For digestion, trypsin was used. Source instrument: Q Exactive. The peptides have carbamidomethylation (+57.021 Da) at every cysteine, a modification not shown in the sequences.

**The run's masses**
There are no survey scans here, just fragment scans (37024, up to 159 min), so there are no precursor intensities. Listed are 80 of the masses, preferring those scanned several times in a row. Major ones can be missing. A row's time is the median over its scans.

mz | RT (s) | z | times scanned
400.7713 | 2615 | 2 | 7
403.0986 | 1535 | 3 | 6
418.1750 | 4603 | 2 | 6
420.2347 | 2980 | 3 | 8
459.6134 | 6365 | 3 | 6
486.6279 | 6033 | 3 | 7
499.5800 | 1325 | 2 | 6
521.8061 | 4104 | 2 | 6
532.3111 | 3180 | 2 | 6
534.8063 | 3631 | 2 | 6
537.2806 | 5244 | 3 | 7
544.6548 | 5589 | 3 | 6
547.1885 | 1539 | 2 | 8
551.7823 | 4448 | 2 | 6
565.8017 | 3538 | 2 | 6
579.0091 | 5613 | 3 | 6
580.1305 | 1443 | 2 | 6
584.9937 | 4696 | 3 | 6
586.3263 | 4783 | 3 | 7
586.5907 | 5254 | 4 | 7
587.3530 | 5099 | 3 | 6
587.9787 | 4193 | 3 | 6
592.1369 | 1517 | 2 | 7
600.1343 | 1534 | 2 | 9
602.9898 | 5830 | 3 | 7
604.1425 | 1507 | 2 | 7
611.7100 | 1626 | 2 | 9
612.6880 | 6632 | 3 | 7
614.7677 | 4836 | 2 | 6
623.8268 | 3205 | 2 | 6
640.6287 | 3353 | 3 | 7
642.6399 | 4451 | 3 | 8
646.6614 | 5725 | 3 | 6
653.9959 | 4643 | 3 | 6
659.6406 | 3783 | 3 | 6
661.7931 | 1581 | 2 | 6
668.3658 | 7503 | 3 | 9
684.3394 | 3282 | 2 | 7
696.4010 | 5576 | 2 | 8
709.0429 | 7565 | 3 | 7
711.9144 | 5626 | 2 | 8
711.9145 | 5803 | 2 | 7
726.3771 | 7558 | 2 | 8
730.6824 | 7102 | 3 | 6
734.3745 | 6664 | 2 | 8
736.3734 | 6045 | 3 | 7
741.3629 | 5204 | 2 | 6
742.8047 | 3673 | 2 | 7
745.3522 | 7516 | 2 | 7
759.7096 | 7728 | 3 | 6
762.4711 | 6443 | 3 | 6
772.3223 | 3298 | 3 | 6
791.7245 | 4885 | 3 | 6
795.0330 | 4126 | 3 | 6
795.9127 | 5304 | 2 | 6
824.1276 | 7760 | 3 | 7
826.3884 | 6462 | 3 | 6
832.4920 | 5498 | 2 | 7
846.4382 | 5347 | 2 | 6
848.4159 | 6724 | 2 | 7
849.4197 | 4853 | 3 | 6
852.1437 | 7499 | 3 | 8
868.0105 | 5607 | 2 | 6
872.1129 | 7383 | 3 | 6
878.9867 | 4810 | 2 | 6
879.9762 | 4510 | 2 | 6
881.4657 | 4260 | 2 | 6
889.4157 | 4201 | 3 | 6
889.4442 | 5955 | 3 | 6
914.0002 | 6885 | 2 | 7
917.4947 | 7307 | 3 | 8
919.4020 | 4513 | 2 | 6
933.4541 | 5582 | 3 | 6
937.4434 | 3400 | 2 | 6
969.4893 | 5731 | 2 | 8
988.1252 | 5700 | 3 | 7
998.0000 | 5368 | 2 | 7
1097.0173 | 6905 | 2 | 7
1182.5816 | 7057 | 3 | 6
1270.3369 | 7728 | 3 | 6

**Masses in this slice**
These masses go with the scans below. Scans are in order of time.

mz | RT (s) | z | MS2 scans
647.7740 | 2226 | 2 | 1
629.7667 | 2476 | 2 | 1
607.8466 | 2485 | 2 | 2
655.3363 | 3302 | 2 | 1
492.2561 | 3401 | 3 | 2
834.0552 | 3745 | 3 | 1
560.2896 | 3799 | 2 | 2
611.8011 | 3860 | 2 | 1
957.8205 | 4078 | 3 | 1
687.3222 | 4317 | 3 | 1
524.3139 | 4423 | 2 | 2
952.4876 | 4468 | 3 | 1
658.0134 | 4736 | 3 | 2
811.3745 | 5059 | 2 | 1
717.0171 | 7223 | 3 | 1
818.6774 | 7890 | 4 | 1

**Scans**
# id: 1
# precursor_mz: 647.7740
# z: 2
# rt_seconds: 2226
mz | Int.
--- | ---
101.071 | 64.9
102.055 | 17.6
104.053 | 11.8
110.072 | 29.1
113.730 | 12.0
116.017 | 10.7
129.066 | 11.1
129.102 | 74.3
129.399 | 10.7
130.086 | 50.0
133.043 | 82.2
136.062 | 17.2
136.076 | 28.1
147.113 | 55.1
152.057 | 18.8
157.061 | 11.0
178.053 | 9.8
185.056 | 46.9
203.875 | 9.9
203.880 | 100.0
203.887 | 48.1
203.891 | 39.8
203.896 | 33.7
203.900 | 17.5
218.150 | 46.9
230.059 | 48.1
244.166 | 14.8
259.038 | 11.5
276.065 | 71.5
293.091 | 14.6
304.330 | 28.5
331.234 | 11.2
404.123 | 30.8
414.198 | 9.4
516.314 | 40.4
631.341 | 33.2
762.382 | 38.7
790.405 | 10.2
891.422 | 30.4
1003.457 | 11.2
Peptide candidates: {"CDQEMDANLAK": "high, 99%"}
Peaks accounted for: 101.071 -> imm(Q); 102.055 -> imm(E); 104.053 -> imm(M); 129.102 -> y1-H2O; 130.086 -> y1-NH3; 133.043 -> a1; 147.113 -> y1; 218.150 -> y2; 276.065 -> b2; 331.234 -> y3; 404.123 -> b3; 414.198 -> internal DANL; 516.314 -> y5; 631.341 -> y6; 762.382 -> y7; 891.422 -> y8

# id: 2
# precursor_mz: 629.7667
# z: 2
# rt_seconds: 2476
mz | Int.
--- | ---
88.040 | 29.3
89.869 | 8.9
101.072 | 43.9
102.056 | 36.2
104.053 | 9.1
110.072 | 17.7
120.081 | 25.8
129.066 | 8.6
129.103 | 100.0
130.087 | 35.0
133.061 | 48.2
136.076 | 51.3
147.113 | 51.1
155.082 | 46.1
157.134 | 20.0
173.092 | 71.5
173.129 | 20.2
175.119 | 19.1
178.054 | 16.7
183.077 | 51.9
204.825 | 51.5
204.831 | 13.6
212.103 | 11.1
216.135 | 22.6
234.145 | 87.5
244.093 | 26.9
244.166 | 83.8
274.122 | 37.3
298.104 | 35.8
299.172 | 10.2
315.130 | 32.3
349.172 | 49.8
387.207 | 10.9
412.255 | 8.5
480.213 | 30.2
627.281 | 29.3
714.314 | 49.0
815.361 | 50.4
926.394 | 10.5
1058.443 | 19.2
Peptide candidates: {"EADQTSFMDSK": "high, 99%"}
Peaks accounted for: 88.040 -> imm(D); 101.072 -> imm(Q); 102.056 -> a1; 104.053 -> imm(M); 120.081 -> imm(F); 129.103 -> y1-H2O; 130.087 -> y1-NH3; 147.113 -> y1; 173.092 -> a2; 183.077 -> b2-H2O; 216.135 -> y2-H2O; 234.145 -> y2; 244.093 -> internal DQ; 298.104 -> b3-H2O; 315.130 -> internal ADQ; 349.172 -> y3; 480.213 -> y4; 627.281 -> y5; 714.314 -> y6; 815.361 -> y7; 926.394 -> y8-NH3; 1058.443 -> y9

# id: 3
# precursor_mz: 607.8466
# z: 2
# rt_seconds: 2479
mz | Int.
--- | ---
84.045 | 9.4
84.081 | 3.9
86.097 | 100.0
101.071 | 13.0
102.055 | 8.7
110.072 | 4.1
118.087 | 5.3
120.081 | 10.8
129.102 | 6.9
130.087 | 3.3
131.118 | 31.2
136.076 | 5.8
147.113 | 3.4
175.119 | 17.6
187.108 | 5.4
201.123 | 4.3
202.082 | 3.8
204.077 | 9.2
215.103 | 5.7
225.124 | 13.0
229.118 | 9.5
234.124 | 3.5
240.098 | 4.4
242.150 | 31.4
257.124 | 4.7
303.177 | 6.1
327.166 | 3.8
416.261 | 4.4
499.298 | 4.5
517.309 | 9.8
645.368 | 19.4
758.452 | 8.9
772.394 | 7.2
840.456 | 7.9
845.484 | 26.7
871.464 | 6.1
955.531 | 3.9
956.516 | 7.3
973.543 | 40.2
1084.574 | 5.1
Peptide candidates: {"IQQSIQTLQR": "high, 99%"}
Peaks accounted for: 84.045 -> imm(Q-NH3); 86.097 -> imm(L/I); 101.071 -> imm(Q); 175.119 -> y1; 201.123 -> internal SI; 225.124 -> b2-NH3; 242.150 -> b2; 257.124 -> internal QQ; 303.177 -> y2; 416.261 -> y3; 499.298 -> y4-H2O; 517.309 -> y4; 645.368 -> y5; 758.452 -> y6; 845.484 -> y7; 955.531 -> y8-H2O; 956.516 -> y8-NH3; 973.543 -> y8; 1084.574 -> y9-NH3

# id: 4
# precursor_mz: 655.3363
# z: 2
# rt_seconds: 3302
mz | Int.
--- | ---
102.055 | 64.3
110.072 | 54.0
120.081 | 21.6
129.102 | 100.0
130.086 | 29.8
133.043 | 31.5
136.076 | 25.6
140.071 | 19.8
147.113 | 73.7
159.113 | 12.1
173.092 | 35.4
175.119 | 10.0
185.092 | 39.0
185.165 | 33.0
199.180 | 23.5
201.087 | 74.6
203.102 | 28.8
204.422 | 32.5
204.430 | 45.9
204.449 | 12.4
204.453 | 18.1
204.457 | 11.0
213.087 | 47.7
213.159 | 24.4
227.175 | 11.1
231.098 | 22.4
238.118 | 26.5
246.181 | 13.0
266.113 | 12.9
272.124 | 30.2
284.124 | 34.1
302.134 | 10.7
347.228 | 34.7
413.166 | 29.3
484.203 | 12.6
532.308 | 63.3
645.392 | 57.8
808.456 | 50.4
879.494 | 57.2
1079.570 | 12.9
Peptide candidates: {"ETAEAYLGQTVK": "high, 99%"}
Peaks accounted for: 102.055 -> a1; 129.102 -> y1-H2O; 130.086 -> y1-NH3; 136.076 -> imm(Y); 147.113 -> y1; 173.092 -> internal TA; 201.087 -> internal AE; 203.102 -> a2; 213.087 -> b2-H2O; 231.098 -> b2; 246.181 -> y2; 272.124 -> internal AEA; 284.124 -> b3-H2O; 302.134 -> b3; 347.228 -> y3; 413.166 -> b4-H2O; 484.203 -> b5-H2O; 532.308 -> y5; 645.392 -> y6; 808.456 -> y7; 879.494 -> y8; 1079.570 -> y10

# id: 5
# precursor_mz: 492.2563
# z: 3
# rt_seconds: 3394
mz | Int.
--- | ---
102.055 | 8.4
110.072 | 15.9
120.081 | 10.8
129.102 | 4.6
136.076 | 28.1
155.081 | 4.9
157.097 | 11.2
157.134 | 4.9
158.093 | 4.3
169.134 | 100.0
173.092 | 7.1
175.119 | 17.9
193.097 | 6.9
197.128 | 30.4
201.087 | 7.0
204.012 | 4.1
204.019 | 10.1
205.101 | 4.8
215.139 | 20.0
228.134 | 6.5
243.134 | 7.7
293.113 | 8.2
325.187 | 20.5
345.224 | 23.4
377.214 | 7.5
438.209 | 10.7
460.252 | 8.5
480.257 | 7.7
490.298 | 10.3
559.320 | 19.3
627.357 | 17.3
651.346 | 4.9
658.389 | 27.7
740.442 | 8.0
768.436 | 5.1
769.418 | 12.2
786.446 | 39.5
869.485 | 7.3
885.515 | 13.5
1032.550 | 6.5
Peptide candidates: {"IEAEYEIHITTR": "high, 99%"}
Peaks accounted for: 102.055 -> imm(E); 110.072 -> imm(H); 136.076 -> imm(Y); 158.093 -> y1-NH3; 175.119 -> y1; 215.139 -> a2; 243.134 -> b2; 377.214 -> y3; 490.298 -> y4; 627.357 -> y5; 740.442 -> y6; 869.485 -> y7; 1032.550 -> y8

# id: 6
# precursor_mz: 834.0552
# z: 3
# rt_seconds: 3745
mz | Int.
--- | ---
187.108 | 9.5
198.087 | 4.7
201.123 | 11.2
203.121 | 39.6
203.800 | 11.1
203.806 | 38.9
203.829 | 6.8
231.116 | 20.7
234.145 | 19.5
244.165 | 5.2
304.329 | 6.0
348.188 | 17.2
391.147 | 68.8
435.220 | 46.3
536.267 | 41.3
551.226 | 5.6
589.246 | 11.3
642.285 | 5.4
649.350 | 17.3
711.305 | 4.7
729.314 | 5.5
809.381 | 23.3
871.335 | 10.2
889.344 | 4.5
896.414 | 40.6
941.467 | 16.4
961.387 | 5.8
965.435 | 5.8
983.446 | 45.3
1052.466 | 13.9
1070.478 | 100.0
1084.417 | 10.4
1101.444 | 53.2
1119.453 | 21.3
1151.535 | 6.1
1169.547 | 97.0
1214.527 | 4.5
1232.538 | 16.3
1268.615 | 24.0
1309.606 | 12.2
Peptide candidates: {"MVCPTGSGNGASLVVSSSCLTSNSK": "high, 99%"}
Peaks accounted for: 187.108 -> internal VS; 201.123 -> internal SL; 203.121 -> a2; 231.116 -> b2; 234.145 -> y2; 348.188 -> y3; 391.147 -> b3; 435.220 -> y4; 536.267 -> y5; 589.246 -> b5; 649.350 -> y6; 809.381 -> y7; 896.414 -> y8; 961.387 -> b10; 965.435 -> y9-H2O; 983.446 -> y9; 1052.466 -> y10-H2O; 1070.478 -> y10; 1101.444 -> b12-H2O; 1119.453 -> b12; 1151.535 -> y11-H2O; 1169.547 -> y11; 1214.527 -> b13-H2O; 1232.538 -> b13; 1268.615 -> y12

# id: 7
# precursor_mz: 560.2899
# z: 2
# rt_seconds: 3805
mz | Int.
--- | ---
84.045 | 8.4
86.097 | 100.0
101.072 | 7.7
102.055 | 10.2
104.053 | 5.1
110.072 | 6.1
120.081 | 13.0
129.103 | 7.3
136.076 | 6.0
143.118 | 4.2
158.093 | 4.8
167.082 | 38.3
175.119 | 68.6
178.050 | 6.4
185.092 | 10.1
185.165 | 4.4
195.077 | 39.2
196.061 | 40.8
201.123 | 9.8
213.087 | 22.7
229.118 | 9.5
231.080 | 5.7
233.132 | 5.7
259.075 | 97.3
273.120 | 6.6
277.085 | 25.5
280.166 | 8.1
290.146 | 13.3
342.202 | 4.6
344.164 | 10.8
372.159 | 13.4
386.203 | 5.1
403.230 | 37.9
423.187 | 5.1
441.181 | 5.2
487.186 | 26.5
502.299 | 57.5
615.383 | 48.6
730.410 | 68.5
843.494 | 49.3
Peptide candidates: {"M(+15.99)EDILEVVR": "low, 45%", "M(+15.99)EIDLEVVR": "very low, 20%"}
Peaks accounted for (first sequence): 84.045 -> imm(E-H2O); 86.097 -> imm(L/I); 102.055 -> imm(E); 104.053 -> imm(M); 158.093 -> y1-NH3; 175.119 -> y1; 201.123 -> internal DI-CO; 213.087 -> b2-CH4SO; 229.118 -> internal DI; 259.075 -> b2-H2O; 277.085 -> b2; 342.202 -> internal DIL; 487.186 -> b4-H2O; 502.299 -> y4; 615.383 -> y5; 843.494 -> y7

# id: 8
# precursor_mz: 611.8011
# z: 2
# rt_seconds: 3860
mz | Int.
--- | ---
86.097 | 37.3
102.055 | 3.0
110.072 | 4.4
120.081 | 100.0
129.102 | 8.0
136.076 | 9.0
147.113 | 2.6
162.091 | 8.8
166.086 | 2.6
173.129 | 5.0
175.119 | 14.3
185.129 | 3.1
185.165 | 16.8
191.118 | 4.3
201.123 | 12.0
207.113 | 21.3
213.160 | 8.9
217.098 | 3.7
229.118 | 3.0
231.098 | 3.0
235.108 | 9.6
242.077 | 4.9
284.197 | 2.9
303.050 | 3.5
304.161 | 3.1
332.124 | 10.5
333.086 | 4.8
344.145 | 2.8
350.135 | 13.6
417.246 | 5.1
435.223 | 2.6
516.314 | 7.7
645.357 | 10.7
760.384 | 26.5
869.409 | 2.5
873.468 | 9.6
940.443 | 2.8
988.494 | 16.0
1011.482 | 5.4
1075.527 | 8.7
Peptide candidates: {"FSDIDEVIER": "high, 99%"}
Peaks accounted for: 86.097 -> imm(L/I); 102.055 -> imm(E); 120.081 -> imm(F); 175.119 -> y1; 201.123 -> internal DI-CO; 207.113 -> a2; 217.098 -> b2-H2O; 229.118 -> internal DI; 235.108 -> b2; 304.161 -> y2; 332.124 -> b3-H2O; 344.145 -> internal DID; 350.135 -> b3; 417.246 -> y3; 516.314 -> y4; 645.357 -> y5; 760.384 -> y6; 873.468 -> y7; 988.494 -> y8; 1075.527 -> y9
Looks chimeric with: VLAAYMEEVAK, 2+, precursor 612.32. Ions: 147.113 -> y1; 213.160 -> b2; 284.197 -> b3; 869.409 -> y7; 940.443 -> y8; 1011.482 -> y9

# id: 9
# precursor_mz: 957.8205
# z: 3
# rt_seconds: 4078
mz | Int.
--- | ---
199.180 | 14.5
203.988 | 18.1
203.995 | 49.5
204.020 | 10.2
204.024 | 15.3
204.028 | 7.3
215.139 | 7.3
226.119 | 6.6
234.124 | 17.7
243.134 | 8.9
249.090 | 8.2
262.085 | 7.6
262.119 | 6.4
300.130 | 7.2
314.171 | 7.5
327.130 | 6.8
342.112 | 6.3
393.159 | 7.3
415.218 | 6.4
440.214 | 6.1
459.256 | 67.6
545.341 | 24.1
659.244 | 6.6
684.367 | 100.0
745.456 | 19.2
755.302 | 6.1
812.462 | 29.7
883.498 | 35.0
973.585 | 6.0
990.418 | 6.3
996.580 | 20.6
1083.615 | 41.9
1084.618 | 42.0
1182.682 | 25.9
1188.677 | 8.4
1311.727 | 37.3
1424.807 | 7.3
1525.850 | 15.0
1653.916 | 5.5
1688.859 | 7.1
Peptide candidates: {"ALETM(+15.99)NNAELDGATLEVSLAKPQPSQK": "high, 99%"}
Peaks accounted for: 215.139 -> internal TL; 226.119 -> internal PQ; 243.134 -> internal LE; 249.090 -> internal TM(+15.99); 262.085 -> internal M(+15.99)N; 300.130 -> internal NNA; 314.171 -> b3; 415.218 -> b4; 459.256 -> y4; 684.367 -> y6; 812.462 -> y7; 883.498 -> y8; 990.418 -> b9; 996.580 -> y9; 1083.615 -> y10; 1084.618 -> y10+i; 1182.682 -> y11; 1311.727 -> y12; 1424.807 -> y13; 1525.850 -> y14; 1653.916 -> y16

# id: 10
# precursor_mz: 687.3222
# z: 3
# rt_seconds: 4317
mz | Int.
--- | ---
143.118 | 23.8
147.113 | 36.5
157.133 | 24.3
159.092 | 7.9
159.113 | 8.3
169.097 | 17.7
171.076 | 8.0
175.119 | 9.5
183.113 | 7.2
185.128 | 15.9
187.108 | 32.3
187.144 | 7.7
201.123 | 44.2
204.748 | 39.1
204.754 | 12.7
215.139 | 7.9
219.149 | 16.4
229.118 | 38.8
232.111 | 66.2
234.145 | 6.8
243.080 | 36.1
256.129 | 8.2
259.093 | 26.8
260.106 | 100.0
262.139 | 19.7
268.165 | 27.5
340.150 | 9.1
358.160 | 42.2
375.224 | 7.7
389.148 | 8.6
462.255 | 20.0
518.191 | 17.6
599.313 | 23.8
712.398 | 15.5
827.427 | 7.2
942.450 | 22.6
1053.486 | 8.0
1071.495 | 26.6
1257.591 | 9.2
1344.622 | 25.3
Peptide candidates: {"VCVEEVSSVEDDIHSIDK": "high, 99%"}
Peaks accounted for: 147.113 -> y1; 159.113 -> internal VS-CO; 169.097 -> internal VS-H2O; 183.113 -> internal SI-H2O; 187.108 -> internal VS; 201.123 -> internal SI; 229.118 -> internal VE; 232.111 -> a2; 259.093 -> internal EE; 260.106 -> b2; 262.139 -> y2; 340.150 -> internal VEE-H2O; 358.160 -> internal VEE; 375.224 -> y3; 389.148 -> internal CVE; 462.255 -> y4; 518.191 -> internal CVEE; 599.313 -> y5; 712.398 -> y6; 827.427 -> y7; 942.450 -> y8; 1053.486 -> y9-H2O; 1071.495 -> y9; 1257.591 -> y11; 1344.622 -> y12

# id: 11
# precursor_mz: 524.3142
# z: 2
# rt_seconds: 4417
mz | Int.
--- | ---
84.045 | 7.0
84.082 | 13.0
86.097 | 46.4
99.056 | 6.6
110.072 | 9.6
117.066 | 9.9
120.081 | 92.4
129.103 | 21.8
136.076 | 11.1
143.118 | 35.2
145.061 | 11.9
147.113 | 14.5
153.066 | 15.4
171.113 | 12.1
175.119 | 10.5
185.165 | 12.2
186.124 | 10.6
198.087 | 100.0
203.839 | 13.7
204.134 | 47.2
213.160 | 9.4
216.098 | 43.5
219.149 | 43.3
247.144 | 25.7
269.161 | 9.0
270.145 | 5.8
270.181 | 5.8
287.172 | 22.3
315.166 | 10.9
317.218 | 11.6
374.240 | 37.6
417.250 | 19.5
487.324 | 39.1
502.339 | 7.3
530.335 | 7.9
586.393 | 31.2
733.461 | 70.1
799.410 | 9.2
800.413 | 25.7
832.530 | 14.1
Peptide candidates: {"GSAVFVLGIGK": "high, 99%"}
Peaks accounted for: 84.082 -> imm(K-NH3); 86.097 -> imm(L/I); 117.066 -> a2; 120.081 -> imm(F); 129.103 -> y1-H2O; 143.118 -> internal AV-CO; 145.061 -> b2; 147.113 -> y1; 171.113 -> internal AV; 185.165 -> internal VL-CO; 186.124 -> y2-H2O; 198.087 -> b3-H2O; 204.134 -> y2; 213.160 -> internal VL; 216.098 -> b3; 219.149 -> internal VF-CO; 247.144 -> internal VF; 270.181 -> internal VLG; 287.172 -> a4; 315.166 -> b4; 317.218 -> y3; 374.240 -> y4; 417.250 -> internal AVFV; 487.324 -> y5; 586.393 -> y6; 733.461 -> y7; 832.530 -> y8

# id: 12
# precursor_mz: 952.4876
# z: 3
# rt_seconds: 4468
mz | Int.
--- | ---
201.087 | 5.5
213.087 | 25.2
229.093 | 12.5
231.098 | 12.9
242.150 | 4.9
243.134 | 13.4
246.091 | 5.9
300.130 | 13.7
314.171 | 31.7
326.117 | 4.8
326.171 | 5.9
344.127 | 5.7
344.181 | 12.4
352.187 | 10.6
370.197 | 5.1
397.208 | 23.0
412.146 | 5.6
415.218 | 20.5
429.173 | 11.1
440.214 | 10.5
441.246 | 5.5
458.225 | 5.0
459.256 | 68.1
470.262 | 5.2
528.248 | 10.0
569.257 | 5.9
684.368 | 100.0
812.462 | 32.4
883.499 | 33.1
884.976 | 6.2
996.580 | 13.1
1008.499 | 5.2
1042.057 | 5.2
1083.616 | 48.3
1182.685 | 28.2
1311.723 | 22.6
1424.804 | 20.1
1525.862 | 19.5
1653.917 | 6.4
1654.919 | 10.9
Relative to scan 9, this peptide measures about 16.00 Da lighter. Recurring here: scan 9's y8, y9, y10, y11, y12, y13, y14 and y16.
Peptide candidates: {"ALETMNNAELDGATLEVSLAKPQPSQK": "high, 99%"}
Peaks accounted for: 201.087 -> internal AE; 213.087 -> internal ET-H2O; 229.093 -> internal NN; 231.098 -> internal ET; 243.134 -> internal LE; 246.091 -> internal MN; 300.130 -> internal NNA; 314.171 -> b3; 326.171 -> internal LET-H2O; 344.181 -> internal LET; 397.208 -> b4-H2O; 415.218 -> b4; 429.173 -> internal NNAE; 441.246 -> y4-H2O; 459.256 -> y4; 528.248 -> b5-H2O; 684.368 -> y6; 812.462 -> y7; 883.499 -> y8; 884.976 -> y17(2+); 996.580 -> y9; 1083.616 -> y10; 1182.685 -> y11; 1311.723 -> y12; 1424.804 -> y13; 1525.862 -> y14; 1653.917 -> y16; 1654.919 -> y16+i

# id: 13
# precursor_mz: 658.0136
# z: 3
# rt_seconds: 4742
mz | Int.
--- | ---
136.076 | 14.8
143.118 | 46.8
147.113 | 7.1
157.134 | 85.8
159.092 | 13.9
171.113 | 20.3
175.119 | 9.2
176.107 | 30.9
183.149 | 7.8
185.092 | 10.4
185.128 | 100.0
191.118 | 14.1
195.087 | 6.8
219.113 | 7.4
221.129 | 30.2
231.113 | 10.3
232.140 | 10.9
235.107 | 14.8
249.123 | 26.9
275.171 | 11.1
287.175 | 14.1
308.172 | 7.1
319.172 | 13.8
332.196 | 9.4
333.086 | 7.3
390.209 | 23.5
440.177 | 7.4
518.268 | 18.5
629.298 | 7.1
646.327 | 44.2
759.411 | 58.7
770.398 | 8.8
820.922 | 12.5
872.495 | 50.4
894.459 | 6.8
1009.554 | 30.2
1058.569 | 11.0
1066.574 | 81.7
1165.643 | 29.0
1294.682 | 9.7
Peptide candidates: {"IAFTGSTEVGHLIQQASGR": "high, 99%"}
Peaks accounted for: 157.134 -> a2; 175.119 -> y1; 185.128 -> b2; 191.118 -> internal AF-CO; 195.087 -> internal GH; 219.113 -> internal AF; 221.129 -> internal FT-CO; 231.113 -> internal FT-H2O; 232.140 -> y2; 249.123 -> internal FT; 308.172 -> internal GHL; 319.172 -> y3; 332.196 -> b3; 390.209 -> y4; 518.268 -> y5; 629.298 -> y6-NH3; 646.327 -> y6; 759.411 -> y7; 770.398 -> y15(2+); 820.922 -> y16(2+); 872.495 -> y8; 894.459 -> y17(2+); 1009.554 -> y9; 1066.574 -> y10; 1165.643 -> y11; 1294.682 -> y12

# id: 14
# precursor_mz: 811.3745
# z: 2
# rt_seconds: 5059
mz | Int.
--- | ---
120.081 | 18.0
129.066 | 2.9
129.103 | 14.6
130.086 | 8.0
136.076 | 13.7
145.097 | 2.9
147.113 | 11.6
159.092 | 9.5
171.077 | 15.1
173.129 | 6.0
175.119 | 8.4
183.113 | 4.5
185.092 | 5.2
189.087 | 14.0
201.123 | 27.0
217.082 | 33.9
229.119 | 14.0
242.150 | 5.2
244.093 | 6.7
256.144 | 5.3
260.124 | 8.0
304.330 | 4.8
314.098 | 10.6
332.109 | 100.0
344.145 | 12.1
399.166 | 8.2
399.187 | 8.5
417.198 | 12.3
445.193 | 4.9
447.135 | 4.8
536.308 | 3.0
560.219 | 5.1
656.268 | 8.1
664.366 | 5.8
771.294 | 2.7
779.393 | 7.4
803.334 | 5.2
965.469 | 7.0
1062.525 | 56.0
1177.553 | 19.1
Peptide candidates: {"TDDIDPWDQEFLK": "high, 99%"}
Peaks accounted for: 120.081 -> imm(F); 129.103 -> y1-H2O; 130.086 -> y1-NH3; 147.113 -> y1; 159.092 -> imm(W); 189.087 -> a2; 201.123 -> internal DI-CO; 217.082 -> b2; 229.119 -> internal DI; 244.093 -> internal DQ; 314.098 -> b3-H2O; 332.109 -> b3; 344.145 -> internal DDI; 399.166 -> internal DPW; 417.198 -> a4; 445.193 -> b4; 536.308 -> y4; 560.219 -> b5; 656.268 -> internal PWDQE; 664.366 -> y5; 779.393 -> y6; 803.334 -> internal PWDQEF; 965.469 -> y7; 1062.525 -> y8; 1177.553 -> y9

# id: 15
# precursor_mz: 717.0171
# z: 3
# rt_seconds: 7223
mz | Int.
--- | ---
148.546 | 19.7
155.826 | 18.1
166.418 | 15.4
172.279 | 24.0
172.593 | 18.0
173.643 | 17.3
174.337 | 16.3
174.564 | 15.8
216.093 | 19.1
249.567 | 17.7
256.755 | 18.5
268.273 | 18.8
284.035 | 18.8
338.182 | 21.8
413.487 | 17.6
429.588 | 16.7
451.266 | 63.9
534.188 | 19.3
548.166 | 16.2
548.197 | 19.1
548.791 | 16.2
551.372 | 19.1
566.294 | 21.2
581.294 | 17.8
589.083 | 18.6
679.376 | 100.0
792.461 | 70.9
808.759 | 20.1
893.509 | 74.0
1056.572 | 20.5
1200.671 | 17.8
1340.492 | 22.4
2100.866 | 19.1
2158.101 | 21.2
Peptide candidates: {"ASYDEAVEEVYTILDLYR": "fairly high, 90%"}
Peaks accounted for: 338.182 -> y2; 451.266 -> y3; 548.197 -> b5-H2O; 566.294 -> y4; 679.376 -> y5; 792.461 -> y6; 893.509 -> y7; 1056.572 -> y8

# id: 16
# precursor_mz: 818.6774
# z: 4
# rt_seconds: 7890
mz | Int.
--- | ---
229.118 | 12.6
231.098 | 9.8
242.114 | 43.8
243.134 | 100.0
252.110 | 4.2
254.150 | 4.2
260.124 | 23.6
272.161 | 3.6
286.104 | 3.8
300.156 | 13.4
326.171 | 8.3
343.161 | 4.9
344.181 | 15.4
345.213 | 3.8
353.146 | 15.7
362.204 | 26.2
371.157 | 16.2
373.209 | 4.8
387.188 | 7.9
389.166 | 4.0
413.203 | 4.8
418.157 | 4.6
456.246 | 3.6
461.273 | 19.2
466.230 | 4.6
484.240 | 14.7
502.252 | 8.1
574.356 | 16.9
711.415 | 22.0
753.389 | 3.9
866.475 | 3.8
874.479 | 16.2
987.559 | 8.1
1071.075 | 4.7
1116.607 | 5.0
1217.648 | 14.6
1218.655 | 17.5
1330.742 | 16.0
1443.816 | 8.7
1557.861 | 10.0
Peptide candidates: {"IETSALDSTNVEVAFHNILTEIYHIVSQK": "high, 99%"}
Peaks accounted for: 229.118 -> internal LD; 231.098 -> internal ET; 242.114 -> internal TSA-H2O; 243.134 -> b2; 252.110 -> internal HN; 254.150 -> internal SAL-H2O; 260.124 -> internal TSA; 272.161 -> internal SAL; 300.156 -> internal ALD; 326.171 -> b3-H2O; 343.161 -> internal NVE; 344.181 -> b3; 362.204 -> y3; 373.209 -> internal TSAL; 387.188 -> internal SALD; 389.166 -> internal ETSA; 413.203 -> b4-H2O; 418.157 -> internal DSTN; 461.273 -> y4; 484.240 -> b5-H2O; 502.252 -> b5; 574.356 -> y5; 711.415 -> y6; 874.479 -> y7; 987.559 -> y8; 1071.075 -> y18(2+); 1116.607 -> y9; 1217.648 -> y10; 1218.655 -> y10+i; 1330.742 -> y11; 1443.816 -> y12; 1557.861 -> y13

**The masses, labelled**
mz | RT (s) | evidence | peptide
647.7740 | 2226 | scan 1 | CDQEMDANLAK
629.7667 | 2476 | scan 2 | EADQTSFMDSK
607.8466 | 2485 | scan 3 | IQQSIQTLQR
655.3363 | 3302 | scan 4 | ETAEAYLGQTVK
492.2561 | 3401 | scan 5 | IEAEYEIHITTR
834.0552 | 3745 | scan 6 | MVCPTGSGNGASLVVSSSCLTSNSK
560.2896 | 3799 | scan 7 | M(+15.99)EDILEVVR (only a guess)
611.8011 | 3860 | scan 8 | FSDIDEVIER
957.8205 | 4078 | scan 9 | ALETM(+15.99)NNAELDGATLEVSLAKPQPSQK
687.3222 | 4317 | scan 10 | VCVEEVSSVEDDIHSIDK
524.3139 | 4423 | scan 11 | GSAVFVLGIGK
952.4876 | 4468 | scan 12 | ALETMNNAELDGATLEVSLAKPQPSQK
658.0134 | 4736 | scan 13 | IAFTGSTEVGHLIQQASGR
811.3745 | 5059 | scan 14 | TDDIDPWDQEFLK
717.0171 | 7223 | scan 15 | ASYDEAVEEVYTILDLYR
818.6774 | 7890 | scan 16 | IETSALDSTNVEVAFHNILTEIYHIVSQK